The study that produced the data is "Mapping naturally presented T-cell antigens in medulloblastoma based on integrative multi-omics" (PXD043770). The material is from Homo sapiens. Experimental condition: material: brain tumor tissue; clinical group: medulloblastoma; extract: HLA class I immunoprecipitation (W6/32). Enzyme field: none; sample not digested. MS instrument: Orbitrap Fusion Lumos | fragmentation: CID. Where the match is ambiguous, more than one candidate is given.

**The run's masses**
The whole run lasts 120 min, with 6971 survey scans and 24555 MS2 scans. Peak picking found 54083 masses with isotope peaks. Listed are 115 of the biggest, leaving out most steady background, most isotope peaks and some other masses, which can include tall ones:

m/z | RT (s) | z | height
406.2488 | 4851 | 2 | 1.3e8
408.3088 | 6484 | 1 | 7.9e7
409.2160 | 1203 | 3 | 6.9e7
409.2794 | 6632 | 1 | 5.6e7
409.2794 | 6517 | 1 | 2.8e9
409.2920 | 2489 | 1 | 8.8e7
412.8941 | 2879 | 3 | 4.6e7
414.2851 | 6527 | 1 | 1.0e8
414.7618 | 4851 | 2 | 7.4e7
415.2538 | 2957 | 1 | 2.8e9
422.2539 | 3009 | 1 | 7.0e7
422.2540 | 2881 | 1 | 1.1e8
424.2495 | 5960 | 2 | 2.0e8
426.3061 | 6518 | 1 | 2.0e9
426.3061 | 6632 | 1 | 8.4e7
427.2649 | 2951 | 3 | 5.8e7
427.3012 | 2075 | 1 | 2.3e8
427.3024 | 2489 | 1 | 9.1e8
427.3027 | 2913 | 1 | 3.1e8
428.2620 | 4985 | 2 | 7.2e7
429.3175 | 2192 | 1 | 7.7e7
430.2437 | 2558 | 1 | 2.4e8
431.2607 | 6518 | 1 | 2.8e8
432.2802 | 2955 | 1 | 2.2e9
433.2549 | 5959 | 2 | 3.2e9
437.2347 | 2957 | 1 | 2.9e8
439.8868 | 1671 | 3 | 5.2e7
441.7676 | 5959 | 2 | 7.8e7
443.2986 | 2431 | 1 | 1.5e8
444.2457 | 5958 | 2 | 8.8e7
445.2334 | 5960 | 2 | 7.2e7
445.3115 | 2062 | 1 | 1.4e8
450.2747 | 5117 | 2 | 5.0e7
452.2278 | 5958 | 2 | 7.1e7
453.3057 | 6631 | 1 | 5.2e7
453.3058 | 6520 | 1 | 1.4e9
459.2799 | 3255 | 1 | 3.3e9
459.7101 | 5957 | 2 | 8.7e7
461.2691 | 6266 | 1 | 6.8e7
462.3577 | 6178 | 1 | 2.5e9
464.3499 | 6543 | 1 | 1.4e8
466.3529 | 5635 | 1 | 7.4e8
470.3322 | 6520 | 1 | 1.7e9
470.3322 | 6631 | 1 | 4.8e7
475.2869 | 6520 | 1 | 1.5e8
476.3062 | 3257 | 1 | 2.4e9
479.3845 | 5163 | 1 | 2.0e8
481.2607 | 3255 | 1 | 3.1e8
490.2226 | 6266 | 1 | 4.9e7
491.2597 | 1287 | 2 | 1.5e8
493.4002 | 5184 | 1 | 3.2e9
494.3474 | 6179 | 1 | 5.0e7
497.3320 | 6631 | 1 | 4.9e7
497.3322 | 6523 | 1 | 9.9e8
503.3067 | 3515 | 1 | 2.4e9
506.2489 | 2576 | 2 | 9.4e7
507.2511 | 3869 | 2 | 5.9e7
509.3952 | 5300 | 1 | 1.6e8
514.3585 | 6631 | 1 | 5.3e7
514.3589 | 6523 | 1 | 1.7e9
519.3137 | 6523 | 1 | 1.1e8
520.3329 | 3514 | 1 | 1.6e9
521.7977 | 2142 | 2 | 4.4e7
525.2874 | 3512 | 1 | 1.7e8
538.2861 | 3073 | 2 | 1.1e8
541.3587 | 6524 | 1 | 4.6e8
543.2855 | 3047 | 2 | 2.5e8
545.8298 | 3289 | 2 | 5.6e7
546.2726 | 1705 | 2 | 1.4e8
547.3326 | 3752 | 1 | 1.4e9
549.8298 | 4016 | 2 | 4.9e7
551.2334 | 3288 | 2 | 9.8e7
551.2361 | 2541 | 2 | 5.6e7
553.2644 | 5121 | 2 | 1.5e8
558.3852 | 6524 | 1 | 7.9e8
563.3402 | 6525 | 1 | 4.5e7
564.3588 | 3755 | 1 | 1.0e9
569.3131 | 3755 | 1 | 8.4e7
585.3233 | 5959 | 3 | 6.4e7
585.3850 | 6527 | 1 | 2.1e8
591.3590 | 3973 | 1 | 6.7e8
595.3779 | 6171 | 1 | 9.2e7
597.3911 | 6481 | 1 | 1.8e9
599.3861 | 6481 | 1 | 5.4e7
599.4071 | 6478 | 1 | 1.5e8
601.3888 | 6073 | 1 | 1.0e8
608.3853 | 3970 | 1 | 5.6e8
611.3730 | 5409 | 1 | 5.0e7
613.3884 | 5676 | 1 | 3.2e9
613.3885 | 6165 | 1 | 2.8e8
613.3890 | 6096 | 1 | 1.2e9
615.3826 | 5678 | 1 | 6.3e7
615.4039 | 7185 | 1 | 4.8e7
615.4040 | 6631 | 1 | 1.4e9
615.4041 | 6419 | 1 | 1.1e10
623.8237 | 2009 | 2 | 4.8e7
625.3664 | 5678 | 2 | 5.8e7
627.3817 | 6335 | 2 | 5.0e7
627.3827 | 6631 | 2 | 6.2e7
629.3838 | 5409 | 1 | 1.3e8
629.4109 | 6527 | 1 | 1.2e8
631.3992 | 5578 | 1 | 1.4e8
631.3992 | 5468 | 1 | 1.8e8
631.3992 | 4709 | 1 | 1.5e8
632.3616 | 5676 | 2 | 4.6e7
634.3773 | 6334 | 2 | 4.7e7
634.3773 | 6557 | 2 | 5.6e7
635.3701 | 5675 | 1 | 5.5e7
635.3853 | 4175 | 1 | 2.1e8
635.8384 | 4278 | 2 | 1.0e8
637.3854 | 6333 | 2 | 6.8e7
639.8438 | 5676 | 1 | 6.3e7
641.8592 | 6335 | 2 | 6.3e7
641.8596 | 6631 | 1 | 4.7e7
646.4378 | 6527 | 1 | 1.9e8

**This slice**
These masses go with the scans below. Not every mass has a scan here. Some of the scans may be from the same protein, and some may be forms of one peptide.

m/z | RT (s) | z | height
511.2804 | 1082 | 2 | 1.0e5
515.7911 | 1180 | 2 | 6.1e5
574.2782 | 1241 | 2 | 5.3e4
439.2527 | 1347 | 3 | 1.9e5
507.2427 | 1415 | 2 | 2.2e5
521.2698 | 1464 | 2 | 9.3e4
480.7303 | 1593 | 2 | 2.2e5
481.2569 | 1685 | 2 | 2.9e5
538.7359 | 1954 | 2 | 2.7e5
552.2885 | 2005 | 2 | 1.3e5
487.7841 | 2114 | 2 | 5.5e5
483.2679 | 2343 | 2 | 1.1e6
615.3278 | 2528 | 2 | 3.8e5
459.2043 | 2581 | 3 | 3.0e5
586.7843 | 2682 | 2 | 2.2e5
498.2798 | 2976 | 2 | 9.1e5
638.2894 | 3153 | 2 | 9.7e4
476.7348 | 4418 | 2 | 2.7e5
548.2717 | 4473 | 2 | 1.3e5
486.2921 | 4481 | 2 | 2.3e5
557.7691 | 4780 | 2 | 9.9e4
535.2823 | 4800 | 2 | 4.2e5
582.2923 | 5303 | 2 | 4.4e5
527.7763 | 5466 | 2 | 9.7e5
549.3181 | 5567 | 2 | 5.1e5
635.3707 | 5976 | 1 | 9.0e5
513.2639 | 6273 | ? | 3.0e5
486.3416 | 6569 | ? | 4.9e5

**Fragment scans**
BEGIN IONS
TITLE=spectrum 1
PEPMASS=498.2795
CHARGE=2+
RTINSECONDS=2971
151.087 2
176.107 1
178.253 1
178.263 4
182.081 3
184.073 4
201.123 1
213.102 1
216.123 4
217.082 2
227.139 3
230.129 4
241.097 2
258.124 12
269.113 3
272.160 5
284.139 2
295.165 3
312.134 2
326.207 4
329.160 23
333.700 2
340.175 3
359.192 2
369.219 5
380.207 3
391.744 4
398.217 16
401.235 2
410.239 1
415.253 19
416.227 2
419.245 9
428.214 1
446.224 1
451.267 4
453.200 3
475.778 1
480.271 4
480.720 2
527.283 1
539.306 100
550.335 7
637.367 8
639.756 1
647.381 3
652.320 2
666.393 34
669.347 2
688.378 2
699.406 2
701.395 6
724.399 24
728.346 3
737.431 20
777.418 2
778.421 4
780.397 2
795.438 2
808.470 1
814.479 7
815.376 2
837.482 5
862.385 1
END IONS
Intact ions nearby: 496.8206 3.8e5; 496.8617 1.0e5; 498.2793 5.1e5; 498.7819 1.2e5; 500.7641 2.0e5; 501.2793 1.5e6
Fragment annotation: [(182.081, "y1"), (295.165, "y2"), (451.267, "y3"), (550.335, "y4"), (637.367, "y5"), (724.399, "y6"), (837.482, "y7"), (419.245, "y7 2+"), (272.160, "b3"), (359.192, "b4"), (446.224, "b5"), (701.395, "b7"), (814.479, "b8"), (410.239, "y7-H2O 2+"), (428.214, "b5-H2O"), (527.283, "b6-H2O")]
Putative peptide: SAISSVRLY
Est. probability: 99%
Other possibilities: n/a

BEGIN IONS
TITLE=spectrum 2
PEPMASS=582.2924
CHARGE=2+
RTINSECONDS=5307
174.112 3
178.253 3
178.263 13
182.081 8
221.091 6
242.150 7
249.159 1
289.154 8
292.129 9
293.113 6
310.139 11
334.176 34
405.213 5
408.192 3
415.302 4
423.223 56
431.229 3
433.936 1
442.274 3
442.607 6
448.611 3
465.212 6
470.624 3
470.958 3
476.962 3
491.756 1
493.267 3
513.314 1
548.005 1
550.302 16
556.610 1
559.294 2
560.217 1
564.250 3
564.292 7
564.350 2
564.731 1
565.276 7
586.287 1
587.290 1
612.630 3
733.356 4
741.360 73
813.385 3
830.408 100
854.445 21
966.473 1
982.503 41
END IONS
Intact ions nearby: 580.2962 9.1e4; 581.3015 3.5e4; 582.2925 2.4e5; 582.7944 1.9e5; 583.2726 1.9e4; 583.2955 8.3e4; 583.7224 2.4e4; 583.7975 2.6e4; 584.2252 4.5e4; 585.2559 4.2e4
Fragment annotation: [(182.081, "y1"), (310.139, "y2"), (423.223, "y3"), (586.287, "y4"), (733.356, "y5"), (830.408, "y6"), (221.091, "b2"), (334.176, "b3"), (431.229, "b4"), (741.360, "b6"), (854.445, "b7"), (982.503, "b8"), (292.129, "y2-H2O"), (293.113, "y2-NH3"), (405.213, "y3-H2O"), (813.385, "y6-NH3"), (242.150, "int LQ"), (408.192, "int PFY")]
Putative peptide: YGIPFYLQY
Est. probability: 99%
Other possibilities: n/a

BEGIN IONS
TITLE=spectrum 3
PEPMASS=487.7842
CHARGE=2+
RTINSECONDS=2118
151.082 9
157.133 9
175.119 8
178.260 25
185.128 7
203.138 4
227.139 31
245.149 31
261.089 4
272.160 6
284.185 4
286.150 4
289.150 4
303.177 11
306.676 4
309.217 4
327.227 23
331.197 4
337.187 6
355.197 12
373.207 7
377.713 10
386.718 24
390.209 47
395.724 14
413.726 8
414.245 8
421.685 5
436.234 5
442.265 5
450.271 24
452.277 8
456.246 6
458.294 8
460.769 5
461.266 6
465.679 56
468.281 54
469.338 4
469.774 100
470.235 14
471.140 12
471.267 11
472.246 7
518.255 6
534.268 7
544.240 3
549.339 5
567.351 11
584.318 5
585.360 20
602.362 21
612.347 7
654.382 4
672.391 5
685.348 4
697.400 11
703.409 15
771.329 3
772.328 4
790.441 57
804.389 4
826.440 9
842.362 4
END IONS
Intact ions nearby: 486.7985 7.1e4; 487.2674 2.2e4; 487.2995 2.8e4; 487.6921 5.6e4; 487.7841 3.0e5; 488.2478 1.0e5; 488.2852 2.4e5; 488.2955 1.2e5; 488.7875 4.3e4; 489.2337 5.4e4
Fragment annotation: [(175.119, "y1"), (303.177, "y2"), (390.209, "y3"), (602.362, "y5"), (703.409, "y6"), (790.441, "y7"), (395.724, "y7 2+"), (185.128, "b2"), (272.160, "b3"), (373.207, "b4"), (585.360, "b6"), (672.391, "b7"), (286.150, "y2-NH3"), (471.267, "y4-H2O"), (472.246, "y4-NH3"), (386.718, "y7-H2O 2+"), (355.197, "b4-H2O"), (468.281, "b5-H2O"), (567.351, "b6-H2O"), (654.382, "b7-H2O"), (157.133, "a2")]
Putative peptide: ALSTIVSQR
Est. probability: 99%
Other possibilities: n/a

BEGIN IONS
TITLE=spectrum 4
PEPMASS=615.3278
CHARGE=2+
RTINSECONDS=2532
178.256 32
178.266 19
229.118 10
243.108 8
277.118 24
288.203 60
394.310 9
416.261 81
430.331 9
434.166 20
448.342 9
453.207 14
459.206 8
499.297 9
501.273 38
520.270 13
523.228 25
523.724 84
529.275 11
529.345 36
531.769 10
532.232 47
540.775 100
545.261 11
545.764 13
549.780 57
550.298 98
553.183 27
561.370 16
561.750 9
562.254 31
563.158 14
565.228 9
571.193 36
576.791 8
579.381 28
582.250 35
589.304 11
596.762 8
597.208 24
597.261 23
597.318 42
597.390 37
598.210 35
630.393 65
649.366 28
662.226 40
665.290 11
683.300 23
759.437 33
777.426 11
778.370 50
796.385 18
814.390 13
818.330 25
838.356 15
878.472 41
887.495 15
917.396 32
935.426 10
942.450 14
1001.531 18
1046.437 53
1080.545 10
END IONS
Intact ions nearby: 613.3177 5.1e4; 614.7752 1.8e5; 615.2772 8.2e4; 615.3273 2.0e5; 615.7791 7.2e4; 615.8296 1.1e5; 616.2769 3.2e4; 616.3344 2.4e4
Fragment annotation: [(288.203, "y2"), (416.261, "y3"), (529.345, "y4"), (630.393, "y5"), (759.437, "y6"), (887.495, "y7"), (1001.531, "y8"), (501.273, "y8 2+"), (229.118, "b2"), (814.390, "b7"), (942.450, "b8"), (549.780, "b9 2+"), (453.207, "b4-H2O"), (582.250, "b5-H2O"), (683.300, "b6-H2O"), (796.385, "b7-H2O"), (1080.545, "b9-H2O"), (540.775, "b9-H2O 2+"), (499.297, "int TIQR")]
Putative peptide: EVNQETIQRL
Est. probability: 99%
Other possibilities: n/a

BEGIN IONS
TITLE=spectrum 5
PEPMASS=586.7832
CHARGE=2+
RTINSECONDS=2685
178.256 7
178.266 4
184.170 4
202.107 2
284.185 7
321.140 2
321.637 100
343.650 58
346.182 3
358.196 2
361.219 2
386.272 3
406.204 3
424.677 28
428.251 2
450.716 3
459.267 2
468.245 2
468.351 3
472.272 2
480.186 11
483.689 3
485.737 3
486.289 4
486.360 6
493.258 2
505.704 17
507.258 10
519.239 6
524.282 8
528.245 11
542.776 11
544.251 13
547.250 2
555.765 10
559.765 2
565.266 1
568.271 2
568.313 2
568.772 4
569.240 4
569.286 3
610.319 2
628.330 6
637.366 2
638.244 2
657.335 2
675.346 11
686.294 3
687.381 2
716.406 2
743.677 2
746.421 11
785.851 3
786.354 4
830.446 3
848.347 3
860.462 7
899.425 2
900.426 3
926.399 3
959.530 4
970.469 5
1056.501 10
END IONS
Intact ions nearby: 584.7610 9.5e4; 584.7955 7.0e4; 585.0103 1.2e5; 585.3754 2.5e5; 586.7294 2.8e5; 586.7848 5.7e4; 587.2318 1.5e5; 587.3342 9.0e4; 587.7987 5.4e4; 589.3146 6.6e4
Fragment annotation: [(361.219, "y3"), (524.282, "y4"), (637.366, "y5"), (899.425, "y7"), (970.469, "y8"), (485.737, "y8 2+"), (528.245, "b9 2+"), (507.258, "y4-NH3"), (519.239, "b9-H2O 2+")]
Putative peptide: TTADM[+15.9949]IYSRV
Est. probability: 90%
Other possibilities: n/a

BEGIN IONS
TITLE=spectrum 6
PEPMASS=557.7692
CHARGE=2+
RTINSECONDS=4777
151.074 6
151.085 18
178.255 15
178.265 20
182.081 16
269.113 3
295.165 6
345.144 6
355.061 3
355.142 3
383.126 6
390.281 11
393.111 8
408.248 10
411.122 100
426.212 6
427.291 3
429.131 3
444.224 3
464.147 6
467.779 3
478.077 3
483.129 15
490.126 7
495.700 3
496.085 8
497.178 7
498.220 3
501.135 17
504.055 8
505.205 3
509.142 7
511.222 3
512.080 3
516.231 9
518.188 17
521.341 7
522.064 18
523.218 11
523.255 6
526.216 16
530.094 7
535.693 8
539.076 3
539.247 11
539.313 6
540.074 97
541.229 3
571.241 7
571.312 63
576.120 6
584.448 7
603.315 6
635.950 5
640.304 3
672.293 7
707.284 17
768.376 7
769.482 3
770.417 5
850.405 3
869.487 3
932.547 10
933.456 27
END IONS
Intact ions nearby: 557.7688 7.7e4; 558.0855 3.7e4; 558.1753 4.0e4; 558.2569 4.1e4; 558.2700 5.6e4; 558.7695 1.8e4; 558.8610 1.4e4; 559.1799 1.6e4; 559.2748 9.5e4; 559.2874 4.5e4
Fragment annotation: [(182.081, "y1"), (295.165, "y2"), (408.248, "y3"), (571.312, "y4"), (707.284, "b6"), (933.456, "b8"), (526.216, "b5-H2O")]
Putative peptide: AEDDIYLLY
Est. probability: 99%
Other possibilities: n/a

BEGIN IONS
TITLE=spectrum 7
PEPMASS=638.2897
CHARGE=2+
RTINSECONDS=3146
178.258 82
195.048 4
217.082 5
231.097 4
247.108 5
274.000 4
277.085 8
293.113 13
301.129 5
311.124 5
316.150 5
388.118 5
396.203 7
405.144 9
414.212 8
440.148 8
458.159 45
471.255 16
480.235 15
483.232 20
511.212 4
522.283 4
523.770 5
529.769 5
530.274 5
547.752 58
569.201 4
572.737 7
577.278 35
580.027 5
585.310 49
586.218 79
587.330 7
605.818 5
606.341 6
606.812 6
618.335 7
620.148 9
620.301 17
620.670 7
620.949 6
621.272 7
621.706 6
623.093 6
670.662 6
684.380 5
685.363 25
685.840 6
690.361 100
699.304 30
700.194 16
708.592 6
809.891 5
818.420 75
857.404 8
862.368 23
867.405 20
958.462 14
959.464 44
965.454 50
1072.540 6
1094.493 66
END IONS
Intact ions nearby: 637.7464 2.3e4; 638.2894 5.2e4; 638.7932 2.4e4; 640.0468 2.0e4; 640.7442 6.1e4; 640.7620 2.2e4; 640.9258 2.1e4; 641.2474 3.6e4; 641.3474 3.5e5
Fragment annotation: [(311.124, "y2"), (458.159, "y3"), (586.218, "y4"), (699.304, "y5"), (862.368, "y6"), (301.129, "b2"), (414.212, "b3"), (577.278, "b4"), (690.361, "b5"), (818.420, "b6"), (965.454, "b7"), (483.232, "b7 2+"), (1094.493, "b8"), (547.752, "b8 2+"), (293.113, "y2-H2O"), (440.148, "y3-H2O"), (396.203, "b3-H2O"), (277.085, "int M[+15.9949]E"), (405.144, "int QM[+15.9949]E")]
Putative peptide: HYLYIQM[+15.9949]EY
Est. probability: 99%
Other possibilities: n/a

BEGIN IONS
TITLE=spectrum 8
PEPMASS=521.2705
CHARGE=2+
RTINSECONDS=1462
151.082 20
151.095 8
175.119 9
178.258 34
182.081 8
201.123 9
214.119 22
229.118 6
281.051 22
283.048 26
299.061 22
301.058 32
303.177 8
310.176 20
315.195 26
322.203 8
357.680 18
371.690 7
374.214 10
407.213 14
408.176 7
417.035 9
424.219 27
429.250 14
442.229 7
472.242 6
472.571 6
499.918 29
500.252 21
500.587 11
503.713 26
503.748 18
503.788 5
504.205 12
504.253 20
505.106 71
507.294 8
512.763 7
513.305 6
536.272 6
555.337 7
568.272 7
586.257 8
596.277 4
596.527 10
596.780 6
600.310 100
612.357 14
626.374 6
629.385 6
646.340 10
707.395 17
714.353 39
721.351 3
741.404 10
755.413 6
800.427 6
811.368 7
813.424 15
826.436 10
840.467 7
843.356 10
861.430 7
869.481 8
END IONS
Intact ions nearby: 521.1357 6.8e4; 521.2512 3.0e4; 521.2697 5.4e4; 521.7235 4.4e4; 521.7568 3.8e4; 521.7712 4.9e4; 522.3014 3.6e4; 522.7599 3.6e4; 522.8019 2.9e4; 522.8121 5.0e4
Fragment annotation: [(175.119, "y1"), (303.177, "y2"), (374.214, "y3"), (600.310, "y5"), (714.353, "y6"), (357.680, "y6 2+"), (813.424, "y7"), (407.213, "y7 2+"), (229.118, "b2"), (442.229, "b4"), (310.176, "b3-H2O"), (424.219, "b4-H2O"), (721.351, "b7-H2O"), (201.123, "a2")]
Putative peptide: EVVNPEAQR
Est. probability: 99%
Other possibilities: n/a

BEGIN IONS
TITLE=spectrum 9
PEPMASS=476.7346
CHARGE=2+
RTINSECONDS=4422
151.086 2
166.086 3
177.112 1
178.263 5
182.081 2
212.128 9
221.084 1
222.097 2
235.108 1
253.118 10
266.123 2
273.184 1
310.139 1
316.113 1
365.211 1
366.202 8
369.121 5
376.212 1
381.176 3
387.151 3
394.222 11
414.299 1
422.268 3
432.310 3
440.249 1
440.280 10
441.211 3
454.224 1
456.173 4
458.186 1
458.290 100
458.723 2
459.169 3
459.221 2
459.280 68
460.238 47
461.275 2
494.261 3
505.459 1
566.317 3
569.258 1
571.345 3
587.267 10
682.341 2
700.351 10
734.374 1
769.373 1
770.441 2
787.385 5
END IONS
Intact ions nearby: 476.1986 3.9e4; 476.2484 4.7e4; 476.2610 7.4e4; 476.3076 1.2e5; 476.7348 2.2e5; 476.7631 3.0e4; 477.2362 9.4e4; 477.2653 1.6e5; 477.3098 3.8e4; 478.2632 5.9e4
Fragment annotation: [(166.086, "y1"), (253.118, "y2"), (366.202, "y3"), (566.317, "y5"), (316.113, "b3"), (387.151, "b4"), (587.267, "b6"), (700.351, "b7"), (787.385, "b8"), (235.108, "y2-H2O"), (461.275, "y4-H2O"), (734.374, "y7-H2O"), (456.173, "b5-H2O"), (569.258, "b6-H2O"), (682.341, "b7-H2O"), (769.373, "b8-H2O")]
Putative peptide: AEDASLLSF
Est. probability: 99%
Other possibilities: n/a

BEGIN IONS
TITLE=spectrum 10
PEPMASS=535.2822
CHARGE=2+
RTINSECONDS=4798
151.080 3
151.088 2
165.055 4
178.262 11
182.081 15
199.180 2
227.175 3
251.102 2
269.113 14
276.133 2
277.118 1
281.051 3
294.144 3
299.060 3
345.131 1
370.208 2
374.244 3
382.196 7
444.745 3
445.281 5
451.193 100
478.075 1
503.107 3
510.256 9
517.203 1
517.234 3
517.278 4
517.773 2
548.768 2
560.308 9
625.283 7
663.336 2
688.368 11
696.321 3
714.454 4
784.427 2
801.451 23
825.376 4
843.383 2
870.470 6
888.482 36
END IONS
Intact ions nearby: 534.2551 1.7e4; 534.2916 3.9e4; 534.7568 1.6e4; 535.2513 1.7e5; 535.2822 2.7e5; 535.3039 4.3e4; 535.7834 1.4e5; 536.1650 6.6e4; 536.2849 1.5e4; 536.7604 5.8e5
Fragment annotation: [(182.081, "y1"), (269.113, "y2"), (382.196, "y3"), (510.256, "y4"), (625.283, "y5"), (696.321, "y6"), (843.383, "y7"), (227.175, "b2"), (374.244, "b3"), (445.281, "b4"), (560.308, "b5"), (688.368, "b6"), (801.451, "b7"), (888.482, "b8"), (251.102, "y2-H2O"), (825.376, "y7-H2O"), (784.427, "b7-NH3"), (870.470, "b8-H2O"), (199.180, "a2")]
Putative peptide: LLFADQLSY
Est. probability: 99%
Other possibilities: n/a

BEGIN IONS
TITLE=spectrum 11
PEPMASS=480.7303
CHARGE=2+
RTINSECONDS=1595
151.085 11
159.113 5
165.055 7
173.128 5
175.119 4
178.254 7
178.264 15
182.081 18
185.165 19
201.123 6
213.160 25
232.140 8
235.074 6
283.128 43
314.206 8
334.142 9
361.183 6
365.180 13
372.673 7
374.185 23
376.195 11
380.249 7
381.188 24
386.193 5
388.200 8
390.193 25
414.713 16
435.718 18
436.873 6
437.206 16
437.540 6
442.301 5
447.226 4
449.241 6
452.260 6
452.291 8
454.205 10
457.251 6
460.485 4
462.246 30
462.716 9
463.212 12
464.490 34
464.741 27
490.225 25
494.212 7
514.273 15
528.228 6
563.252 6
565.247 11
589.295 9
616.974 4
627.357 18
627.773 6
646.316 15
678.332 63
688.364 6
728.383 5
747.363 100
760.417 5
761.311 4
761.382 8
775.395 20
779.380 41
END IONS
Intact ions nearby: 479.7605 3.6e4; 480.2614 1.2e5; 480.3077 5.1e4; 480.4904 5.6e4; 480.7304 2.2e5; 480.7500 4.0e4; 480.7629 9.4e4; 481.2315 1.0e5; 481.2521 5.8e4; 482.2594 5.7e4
Fragment annotation: [(182.081, "y1"), (283.128, "y2"), (494.212, "b5"), (565.247, "b6"), (678.332, "b7"), (779.380, "b8"), (390.193, "b8 2+"), (449.241, "y4-H2O"), (386.193, "y7-H2O 2+"), (381.188, "b8-H2O 2+")]
Putative peptide: GNHGQALTY
Est. probability: 95%
Other possibilities: n/a

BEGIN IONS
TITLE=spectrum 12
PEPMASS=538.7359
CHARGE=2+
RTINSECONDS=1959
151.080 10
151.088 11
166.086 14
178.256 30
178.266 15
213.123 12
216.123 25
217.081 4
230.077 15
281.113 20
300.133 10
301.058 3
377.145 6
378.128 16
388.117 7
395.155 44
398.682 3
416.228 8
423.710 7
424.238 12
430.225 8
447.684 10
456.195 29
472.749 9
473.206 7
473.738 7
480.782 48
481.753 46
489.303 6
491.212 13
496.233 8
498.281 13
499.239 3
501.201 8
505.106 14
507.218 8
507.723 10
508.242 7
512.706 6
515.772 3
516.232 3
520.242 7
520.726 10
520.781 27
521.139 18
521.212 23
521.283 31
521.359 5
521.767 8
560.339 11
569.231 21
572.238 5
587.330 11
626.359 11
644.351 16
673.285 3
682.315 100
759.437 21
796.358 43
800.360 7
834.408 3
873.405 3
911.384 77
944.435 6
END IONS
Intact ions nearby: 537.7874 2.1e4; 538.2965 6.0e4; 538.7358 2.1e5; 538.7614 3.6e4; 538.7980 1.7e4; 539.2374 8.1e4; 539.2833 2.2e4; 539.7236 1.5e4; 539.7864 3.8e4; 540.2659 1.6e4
Fragment annotation: [(166.086, "y1"), (281.113, "y2"), (395.155, "y3"), (508.242, "y4"), (569.231, "b5"), (682.315, "b6"), (796.358, "b7"), (398.682, "b7 2+"), (911.384, "b8"), (456.195, "b8 2+"), (377.145, "y3-H2O"), (378.128, "y3-NH3"), (491.212, "y4-NH3"), (447.684, "b8-NH3 2+")]
Putative peptide: HETSNINDF
Est. probability: 98%
Other possibilities: n/a

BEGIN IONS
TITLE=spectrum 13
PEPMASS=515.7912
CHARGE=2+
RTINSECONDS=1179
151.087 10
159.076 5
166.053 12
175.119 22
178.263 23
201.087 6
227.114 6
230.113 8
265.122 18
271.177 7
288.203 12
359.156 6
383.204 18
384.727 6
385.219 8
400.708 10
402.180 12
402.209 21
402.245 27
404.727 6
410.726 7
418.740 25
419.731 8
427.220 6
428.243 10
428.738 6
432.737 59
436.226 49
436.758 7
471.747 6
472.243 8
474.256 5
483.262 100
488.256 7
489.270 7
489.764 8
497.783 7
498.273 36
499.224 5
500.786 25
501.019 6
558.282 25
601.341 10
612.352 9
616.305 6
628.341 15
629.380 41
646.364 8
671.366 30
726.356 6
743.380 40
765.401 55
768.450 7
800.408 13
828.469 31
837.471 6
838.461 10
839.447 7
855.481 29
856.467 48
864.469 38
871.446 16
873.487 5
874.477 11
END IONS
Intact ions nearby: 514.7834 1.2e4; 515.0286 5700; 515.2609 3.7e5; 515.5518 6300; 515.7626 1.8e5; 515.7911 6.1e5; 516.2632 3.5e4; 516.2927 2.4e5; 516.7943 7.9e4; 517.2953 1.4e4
Fragment annotation: [(175.119, "y1"), (288.203, "y2"), (874.477, "y8"), (498.273, "b5"), (743.380, "b8"), (856.467, "b9"), (428.738, "b9 2+"), (271.177, "y2-NH3"), (726.356, "b8-NH3"), (838.461, "b9-H2O"), (839.447, "b9-NH3"), (419.731, "b9-H2O 2+"), (828.469, "a9")]
Putative peptide: GVANRSASIR
Est. probability: 65%
Other possibilities: SAGLSGRNLR (15%)
Likely co-fragmented peptide: SAAELRHVM[+15.9949], charge 2, m/z 515.26; its peaks: b2 159.076, y1 166.053, b3 230.113, y2 265.122, b4 359.156, y3 402.180, b5 472.243, y4 558.282, b6 628.341, y5 671.366, b7 765.401, y6 800.408, b8 864.469, y7 871.446

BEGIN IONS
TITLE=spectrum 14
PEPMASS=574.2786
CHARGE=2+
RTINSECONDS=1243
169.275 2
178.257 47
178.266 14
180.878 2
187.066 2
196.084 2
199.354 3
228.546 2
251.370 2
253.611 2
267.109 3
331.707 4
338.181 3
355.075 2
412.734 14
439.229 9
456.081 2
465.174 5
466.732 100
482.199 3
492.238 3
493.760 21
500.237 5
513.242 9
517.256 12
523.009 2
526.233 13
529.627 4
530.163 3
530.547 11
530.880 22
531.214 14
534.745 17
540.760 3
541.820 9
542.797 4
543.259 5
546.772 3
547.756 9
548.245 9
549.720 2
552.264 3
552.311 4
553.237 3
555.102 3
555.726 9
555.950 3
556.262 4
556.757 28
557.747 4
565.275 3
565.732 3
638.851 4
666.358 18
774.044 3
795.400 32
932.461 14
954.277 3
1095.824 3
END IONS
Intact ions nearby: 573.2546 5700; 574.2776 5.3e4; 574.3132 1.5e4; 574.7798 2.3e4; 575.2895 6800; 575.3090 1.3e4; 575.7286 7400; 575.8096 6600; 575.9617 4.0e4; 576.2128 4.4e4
Fragment annotation: [(338.181, "y2"), (439.229, "y3"), (552.311, "y4"), (666.358, "y5"), (795.400, "y6"), (932.461, "y7"), (466.732, "y7 2+"), (517.256, "y8 2+"), (482.199, "b4"), (465.174, "b4-NH3"), (565.275, "p-H2O 2+")]
Putative peptide: NTHENLTYR
Est. probability: 99%
Other possibilities: n/a

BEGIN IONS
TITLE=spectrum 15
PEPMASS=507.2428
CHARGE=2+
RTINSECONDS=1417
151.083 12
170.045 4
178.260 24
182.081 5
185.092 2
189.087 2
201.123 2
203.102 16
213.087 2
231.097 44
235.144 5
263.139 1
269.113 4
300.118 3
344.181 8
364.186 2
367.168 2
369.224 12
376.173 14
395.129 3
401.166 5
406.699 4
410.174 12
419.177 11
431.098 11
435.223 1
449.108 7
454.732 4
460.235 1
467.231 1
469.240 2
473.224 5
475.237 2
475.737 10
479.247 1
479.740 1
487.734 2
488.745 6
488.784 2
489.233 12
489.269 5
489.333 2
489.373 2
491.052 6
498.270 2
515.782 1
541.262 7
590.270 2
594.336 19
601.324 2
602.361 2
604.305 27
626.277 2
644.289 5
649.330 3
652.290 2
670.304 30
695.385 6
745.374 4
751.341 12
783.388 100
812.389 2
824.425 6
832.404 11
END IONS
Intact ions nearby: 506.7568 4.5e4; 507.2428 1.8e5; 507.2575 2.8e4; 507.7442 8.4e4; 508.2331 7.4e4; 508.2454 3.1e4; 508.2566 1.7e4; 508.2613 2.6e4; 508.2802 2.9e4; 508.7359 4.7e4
Fragment annotation: [(182.081, "y1"), (269.113, "y2"), (541.262, "y5"), (670.304, "y6"), (783.388, "y7"), (231.097, "b2"), (344.181, "b3"), (473.224, "b4"), (601.324, "b5"), (745.374, "b7"), (832.404, "b8"), (652.290, "y6-H2O"), (213.087, "b2-H2O"), (364.186, "b7-H2O 2+"), (203.102, "a2")]
Putative peptide: TEIEKGSSY
Est. probability: 99%
Other possibilities: n/a
Likely co-fragmented peptide: TSETPQPPR, charge 2, m/z 506.76; its peaks: b2 189.087, y3 369.224, b4 419.177, y5 594.336, b6 644.289, y6 695.385, y7 824.425

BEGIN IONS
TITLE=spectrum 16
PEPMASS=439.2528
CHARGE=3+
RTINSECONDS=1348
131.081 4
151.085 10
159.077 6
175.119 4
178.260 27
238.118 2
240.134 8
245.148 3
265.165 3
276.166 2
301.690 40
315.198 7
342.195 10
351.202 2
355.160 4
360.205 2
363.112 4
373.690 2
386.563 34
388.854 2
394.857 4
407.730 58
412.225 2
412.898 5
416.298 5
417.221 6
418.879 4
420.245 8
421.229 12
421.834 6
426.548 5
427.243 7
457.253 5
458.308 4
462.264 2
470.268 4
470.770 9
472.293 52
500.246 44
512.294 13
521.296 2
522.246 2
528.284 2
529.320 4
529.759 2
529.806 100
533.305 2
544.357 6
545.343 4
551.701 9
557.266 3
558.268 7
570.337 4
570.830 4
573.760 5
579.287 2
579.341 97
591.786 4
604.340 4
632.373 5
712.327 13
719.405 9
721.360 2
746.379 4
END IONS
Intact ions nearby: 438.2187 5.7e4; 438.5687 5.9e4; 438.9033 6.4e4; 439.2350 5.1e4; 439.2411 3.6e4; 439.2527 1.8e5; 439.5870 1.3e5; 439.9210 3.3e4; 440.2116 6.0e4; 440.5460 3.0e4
Fragment annotation: [(175.119, "y1"), (416.298, "y3"), (544.357, "y4"), (472.293, "y8 2+"), (529.806, "y9 2+"), (579.341, "y10 2+"), (386.563, "y10 3+"), (420.245, "y11 3+"), (159.077, "b2"), (521.296, "y9-NH3 2+"), (570.337, "y10-H2O 2+"), (570.830, "y10-NH3 2+"), (240.134, "b3-H2O"), (355.160, "b4-H2O"), (131.081, "a2"), (457.253, "int RTAQ")]
Putative peptide: GTVDARTAQKLR
Est. probability: 99%
Other possibilities: n/a

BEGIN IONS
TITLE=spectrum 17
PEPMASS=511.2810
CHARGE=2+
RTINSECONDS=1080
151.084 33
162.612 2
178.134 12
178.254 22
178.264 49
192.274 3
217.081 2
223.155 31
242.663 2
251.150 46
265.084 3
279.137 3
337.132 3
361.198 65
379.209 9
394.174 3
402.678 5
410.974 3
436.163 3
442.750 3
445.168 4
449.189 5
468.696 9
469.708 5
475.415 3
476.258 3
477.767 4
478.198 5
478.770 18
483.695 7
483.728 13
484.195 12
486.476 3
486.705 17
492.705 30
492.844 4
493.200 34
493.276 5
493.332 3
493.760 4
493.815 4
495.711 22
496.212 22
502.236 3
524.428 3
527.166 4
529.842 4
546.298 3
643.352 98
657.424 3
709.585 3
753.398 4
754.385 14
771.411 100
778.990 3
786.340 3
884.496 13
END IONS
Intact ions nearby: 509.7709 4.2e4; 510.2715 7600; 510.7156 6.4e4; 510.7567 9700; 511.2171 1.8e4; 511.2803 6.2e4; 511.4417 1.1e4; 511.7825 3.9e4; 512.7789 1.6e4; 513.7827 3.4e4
Fragment annotation: [(546.298, "y5"), (643.352, "y6"), (771.411, "y7"), (884.496, "y8"), (442.750, "y8 2+"), (251.150, "b2"), (379.209, "b3"), (476.258, "b4"), (753.398, "y7-H2O"), (754.385, "y7-NH3"), (361.198, "b3-H2O"), (223.155, "a2")]
Putative peptide: HIQPGTVNR
Est. probability: 90%
Other possibilities: n/a

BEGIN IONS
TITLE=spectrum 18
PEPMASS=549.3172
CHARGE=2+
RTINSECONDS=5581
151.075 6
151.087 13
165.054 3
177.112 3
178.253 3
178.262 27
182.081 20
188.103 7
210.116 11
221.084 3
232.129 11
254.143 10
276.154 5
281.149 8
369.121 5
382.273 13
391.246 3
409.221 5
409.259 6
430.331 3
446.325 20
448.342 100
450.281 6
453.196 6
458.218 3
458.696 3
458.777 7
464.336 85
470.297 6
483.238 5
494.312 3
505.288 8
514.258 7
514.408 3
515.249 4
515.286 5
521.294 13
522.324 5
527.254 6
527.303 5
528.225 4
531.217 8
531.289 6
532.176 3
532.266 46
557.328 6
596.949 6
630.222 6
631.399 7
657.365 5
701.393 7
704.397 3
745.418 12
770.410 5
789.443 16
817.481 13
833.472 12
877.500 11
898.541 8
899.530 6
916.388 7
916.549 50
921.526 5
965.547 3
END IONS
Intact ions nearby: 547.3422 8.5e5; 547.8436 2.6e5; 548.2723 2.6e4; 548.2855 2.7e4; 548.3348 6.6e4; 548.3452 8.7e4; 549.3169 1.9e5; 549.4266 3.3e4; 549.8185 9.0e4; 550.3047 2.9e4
Fragment annotation: [(182.081, "y1"), (281.149, "y2"), (770.410, "y6"), (557.328, "b5"), (704.397, "b6"), (817.481, "b7"), (916.549, "b8"), (898.541, "b8-H2O"), (899.530, "b8-NH3")]
Putative peptide: TLITQFLVY
Est. probability: 99%
Other possibilities: n/a

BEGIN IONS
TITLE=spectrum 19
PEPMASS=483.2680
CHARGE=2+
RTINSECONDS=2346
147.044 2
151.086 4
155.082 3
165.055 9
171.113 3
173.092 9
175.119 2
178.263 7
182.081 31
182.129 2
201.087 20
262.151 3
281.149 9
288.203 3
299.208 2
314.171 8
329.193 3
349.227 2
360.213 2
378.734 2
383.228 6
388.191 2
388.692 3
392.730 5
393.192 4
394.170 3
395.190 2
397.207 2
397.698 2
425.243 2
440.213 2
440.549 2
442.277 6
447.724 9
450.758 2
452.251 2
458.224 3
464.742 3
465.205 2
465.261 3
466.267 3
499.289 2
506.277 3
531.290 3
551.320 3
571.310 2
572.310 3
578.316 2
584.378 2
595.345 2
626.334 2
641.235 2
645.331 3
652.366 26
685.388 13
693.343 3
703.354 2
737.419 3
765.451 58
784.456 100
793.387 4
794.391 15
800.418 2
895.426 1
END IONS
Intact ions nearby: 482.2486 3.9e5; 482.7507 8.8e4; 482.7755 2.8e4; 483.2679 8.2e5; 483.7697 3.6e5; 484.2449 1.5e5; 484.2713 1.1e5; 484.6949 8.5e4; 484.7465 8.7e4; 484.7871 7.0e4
Fragment annotation: [(182.081, "y1"), (281.149, "y2"), (595.345, "y5"), (652.366, "y6"), (765.451, "y7"), (383.228, "y7 2+"), (201.087, "b2"), (314.171, "b3"), (499.289, "b5"), (685.388, "b7"), (784.456, "b8"), (392.730, "b8 2+"), (578.316, "y5-NH3"), (173.092, "a2"), (171.113, "int LG"), (299.208, "int LGK")]
Putative peptide: AELGKSVVY
Est. probability: 99%
Other possibilities: n/a

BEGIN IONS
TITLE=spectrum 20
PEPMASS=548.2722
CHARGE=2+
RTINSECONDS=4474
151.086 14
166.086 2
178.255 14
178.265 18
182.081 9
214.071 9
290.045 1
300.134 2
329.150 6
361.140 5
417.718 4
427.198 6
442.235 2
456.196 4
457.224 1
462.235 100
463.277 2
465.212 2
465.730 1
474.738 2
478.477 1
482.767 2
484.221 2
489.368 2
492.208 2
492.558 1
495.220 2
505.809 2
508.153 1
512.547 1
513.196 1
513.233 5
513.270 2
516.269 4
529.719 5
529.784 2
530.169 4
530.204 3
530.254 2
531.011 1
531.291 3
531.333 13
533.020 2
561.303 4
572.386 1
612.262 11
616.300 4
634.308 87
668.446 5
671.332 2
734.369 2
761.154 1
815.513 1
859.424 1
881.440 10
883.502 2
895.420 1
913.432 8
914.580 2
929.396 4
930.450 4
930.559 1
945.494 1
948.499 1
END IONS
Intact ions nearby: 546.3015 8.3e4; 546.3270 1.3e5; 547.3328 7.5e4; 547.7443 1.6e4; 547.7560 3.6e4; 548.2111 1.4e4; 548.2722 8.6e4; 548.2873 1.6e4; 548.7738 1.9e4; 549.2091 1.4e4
Fragment annotation: [(166.086, "y1"), (462.235, "y4"), (561.303, "y5"), (634.308, "b5"), (859.424, "b7"), (930.450, "b8"), (616.300, "b5-H2O"), (913.432, "b8-NH3")]
Putative peptide: EEYLVPQAF
Est. probability: 95%
Other possibilities: n/a

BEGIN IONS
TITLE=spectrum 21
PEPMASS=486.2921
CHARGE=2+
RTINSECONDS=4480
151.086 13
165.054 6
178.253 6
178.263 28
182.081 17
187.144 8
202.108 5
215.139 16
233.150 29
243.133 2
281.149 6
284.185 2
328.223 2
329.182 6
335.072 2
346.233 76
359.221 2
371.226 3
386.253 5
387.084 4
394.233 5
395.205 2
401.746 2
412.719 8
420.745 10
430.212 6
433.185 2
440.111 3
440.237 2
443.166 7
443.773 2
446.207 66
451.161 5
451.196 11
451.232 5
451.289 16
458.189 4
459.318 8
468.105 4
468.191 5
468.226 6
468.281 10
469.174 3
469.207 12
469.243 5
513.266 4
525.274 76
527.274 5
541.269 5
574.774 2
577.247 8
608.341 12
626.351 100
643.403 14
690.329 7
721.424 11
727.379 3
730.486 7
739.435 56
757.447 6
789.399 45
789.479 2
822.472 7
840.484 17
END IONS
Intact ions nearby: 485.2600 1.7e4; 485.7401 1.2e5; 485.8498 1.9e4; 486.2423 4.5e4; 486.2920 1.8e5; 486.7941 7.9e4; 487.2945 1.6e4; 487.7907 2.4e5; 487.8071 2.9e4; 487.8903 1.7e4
Fragment annotation: [(233.150, "y2"), (346.233, "y3"), (459.318, "y4"), (643.403, "y6"), (757.447, "y7"), (215.139, "b2"), (329.182, "b3"), (513.266, "b5"), (626.351, "b6"), (739.435, "b7"), (840.484, "b8"), (328.223, "y3-H2O"), (608.341, "b6-H2O"), (721.424, "b7-H2O"), (822.472, "b8-H2O"), (187.144, "a2")]
Putative peptide: TINPSIITL
Est. probability: 99%
Other possibilities: n/a
Likely co-fragmented peptide: GAMGIM[+15.9949]LVY, charge 2, m/z 485.74; its peaks: y1 182.081, y2 281.149, y3 394.233, b5 430.212, y4 541.269, b6 577.247, b7 690.329, b8 789.399

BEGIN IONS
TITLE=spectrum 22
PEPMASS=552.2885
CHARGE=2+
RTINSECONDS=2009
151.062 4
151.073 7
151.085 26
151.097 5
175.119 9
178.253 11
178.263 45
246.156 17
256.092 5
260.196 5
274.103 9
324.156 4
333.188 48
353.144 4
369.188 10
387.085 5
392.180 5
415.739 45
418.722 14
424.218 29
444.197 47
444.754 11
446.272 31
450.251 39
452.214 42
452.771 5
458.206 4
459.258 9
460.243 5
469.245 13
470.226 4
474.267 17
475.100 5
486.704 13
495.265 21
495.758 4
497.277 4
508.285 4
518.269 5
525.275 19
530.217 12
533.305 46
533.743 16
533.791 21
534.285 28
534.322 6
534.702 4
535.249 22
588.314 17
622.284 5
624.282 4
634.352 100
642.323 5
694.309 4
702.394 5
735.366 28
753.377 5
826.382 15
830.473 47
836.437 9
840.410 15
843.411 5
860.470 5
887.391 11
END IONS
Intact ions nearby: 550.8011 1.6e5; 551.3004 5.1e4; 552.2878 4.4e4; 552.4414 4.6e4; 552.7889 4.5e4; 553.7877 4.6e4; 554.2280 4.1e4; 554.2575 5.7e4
Fragment annotation: [(175.119, "y1"), (246.156, "y2"), (333.188, "y3"), (446.272, "y4"), (533.305, "y5"), (634.352, "y6"), (830.473, "y8"), (415.739, "y8 2+"), (459.258, "y9 2+"), (274.103, "b3"), (470.226, "b5"), (450.251, "y9-H2O 2+"), (256.092, "b3-H2O"), (353.144, "b4-H2O"), (452.214, "b5-H2O"), (753.377, "b8-H2O"), (840.410, "b9-H2O")]
Putative peptide: EGSPVTSISAR
Est. probability: 99%
Other possibilities: n/a

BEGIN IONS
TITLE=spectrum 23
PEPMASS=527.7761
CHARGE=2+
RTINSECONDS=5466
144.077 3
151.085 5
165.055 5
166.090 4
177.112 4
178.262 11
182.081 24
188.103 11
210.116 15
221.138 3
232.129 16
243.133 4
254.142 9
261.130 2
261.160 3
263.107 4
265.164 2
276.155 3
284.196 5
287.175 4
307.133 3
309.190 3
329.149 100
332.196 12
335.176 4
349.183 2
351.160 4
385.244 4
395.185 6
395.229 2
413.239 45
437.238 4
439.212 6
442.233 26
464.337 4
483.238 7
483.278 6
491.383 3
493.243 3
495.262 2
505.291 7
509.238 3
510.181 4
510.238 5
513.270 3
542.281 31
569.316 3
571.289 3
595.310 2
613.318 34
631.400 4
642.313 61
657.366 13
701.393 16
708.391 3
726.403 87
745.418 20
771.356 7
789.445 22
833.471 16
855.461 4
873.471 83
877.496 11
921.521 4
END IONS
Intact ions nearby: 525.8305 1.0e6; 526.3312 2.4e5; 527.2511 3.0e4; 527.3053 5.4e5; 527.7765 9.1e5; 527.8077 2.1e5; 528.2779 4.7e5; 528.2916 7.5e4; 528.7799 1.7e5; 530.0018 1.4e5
Fragment annotation: [(182.081, "y1"), (329.149, "y2"), (442.233, "y3"), (513.270, "y4"), (642.313, "y5"), (771.356, "y6"), (284.196, "b3"), (413.239, "b4"), (542.281, "b5"), (613.318, "b6"), (726.403, "b7"), (873.471, "b8"), (495.262, "y4-H2O"), (395.229, "b4-H2O"), (595.310, "b6-H2O"), (708.391, "b7-H2O"), (855.461, "b8-H2O"), (385.244, "a4"), (243.133, "int LE"), (261.160, "int LF"), (332.196, "int ALF")]
Putative peptide: GLLEEALFY
Est. probability: 99%
Other possibilities: n/a

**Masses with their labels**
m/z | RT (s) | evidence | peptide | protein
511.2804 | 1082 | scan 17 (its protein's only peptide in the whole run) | HIQPGTVNR | GATAD2B (rests on one peptide)
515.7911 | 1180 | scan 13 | GVANRSASIR (uncertain) | GLUL, if the peptide is right
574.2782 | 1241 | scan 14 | NTHENLTYR | PLEC
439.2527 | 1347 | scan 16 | GTVDARTAQKLR | PLEC
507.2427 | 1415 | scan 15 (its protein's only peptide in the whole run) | TEIEKGSSY | AGPAT3 (rests on one peptide)
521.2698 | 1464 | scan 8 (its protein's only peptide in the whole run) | EVVNPEAQR | CYP11A1 (rests on one peptide)
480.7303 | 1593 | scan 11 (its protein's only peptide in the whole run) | GNHGQALTY | SRR (rests on one peptide)
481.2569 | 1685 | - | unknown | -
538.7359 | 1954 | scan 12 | HETSNINDF | GLUL
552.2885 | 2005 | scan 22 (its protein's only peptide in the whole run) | EGSPVTSISAR | WDR13 (rests on one peptide)
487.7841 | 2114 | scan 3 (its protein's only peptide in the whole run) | ALSTIVSQR | CENPW (rests on one peptide)
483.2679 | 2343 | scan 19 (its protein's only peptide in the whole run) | AELGKSVVY | PRPSAP1 (rests on one peptide)
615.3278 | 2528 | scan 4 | EVNQETIQRL | SS18L2
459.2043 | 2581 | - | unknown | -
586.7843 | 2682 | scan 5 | TTADM[+15.9949]IYSRV | RNF213
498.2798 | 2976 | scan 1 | SAISSVRLY | MTREX
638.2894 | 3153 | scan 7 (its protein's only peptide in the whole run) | HYLYIQM[+15.9949]EY | EIF2AK4 (rests on one peptide)
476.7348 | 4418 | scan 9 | AEDASLLSF | APOC3
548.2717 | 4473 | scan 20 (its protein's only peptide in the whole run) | EEYLVPQAF | ERBB4 (rests on one peptide)
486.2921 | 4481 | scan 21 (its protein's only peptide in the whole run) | TINPSIITL | ST8SIA6 (rests on one peptide)
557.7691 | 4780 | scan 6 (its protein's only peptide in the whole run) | AEDDIYLLY | RBM12B (rests on one peptide)
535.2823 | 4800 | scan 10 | LLFADQLSY | RNF213
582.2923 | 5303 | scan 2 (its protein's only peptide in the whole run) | YGIPFYLQY | NAA20 (rests on one peptide)
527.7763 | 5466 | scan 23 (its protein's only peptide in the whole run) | GLLEEALFY | SMYD3 (rests on one peptide)
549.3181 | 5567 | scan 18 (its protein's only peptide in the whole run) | TLITQFLVY | INSIG1 (rests on one peptide)
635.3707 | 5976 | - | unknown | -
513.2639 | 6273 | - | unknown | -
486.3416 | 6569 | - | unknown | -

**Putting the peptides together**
- Scans 5 and 10: 2 peptides of E3 ubiquitin-protein ligase RNF213 (RNF213, Q63HN8). These scans cover residues 1894-1902 and 2455-2464 of its 5207 residues.
- Scans 14 and 16: 2 peptides of Plectin (PLEC, Q15149). These scans cover residues 3653-3661 and 4552-4563 of its 4684 residues.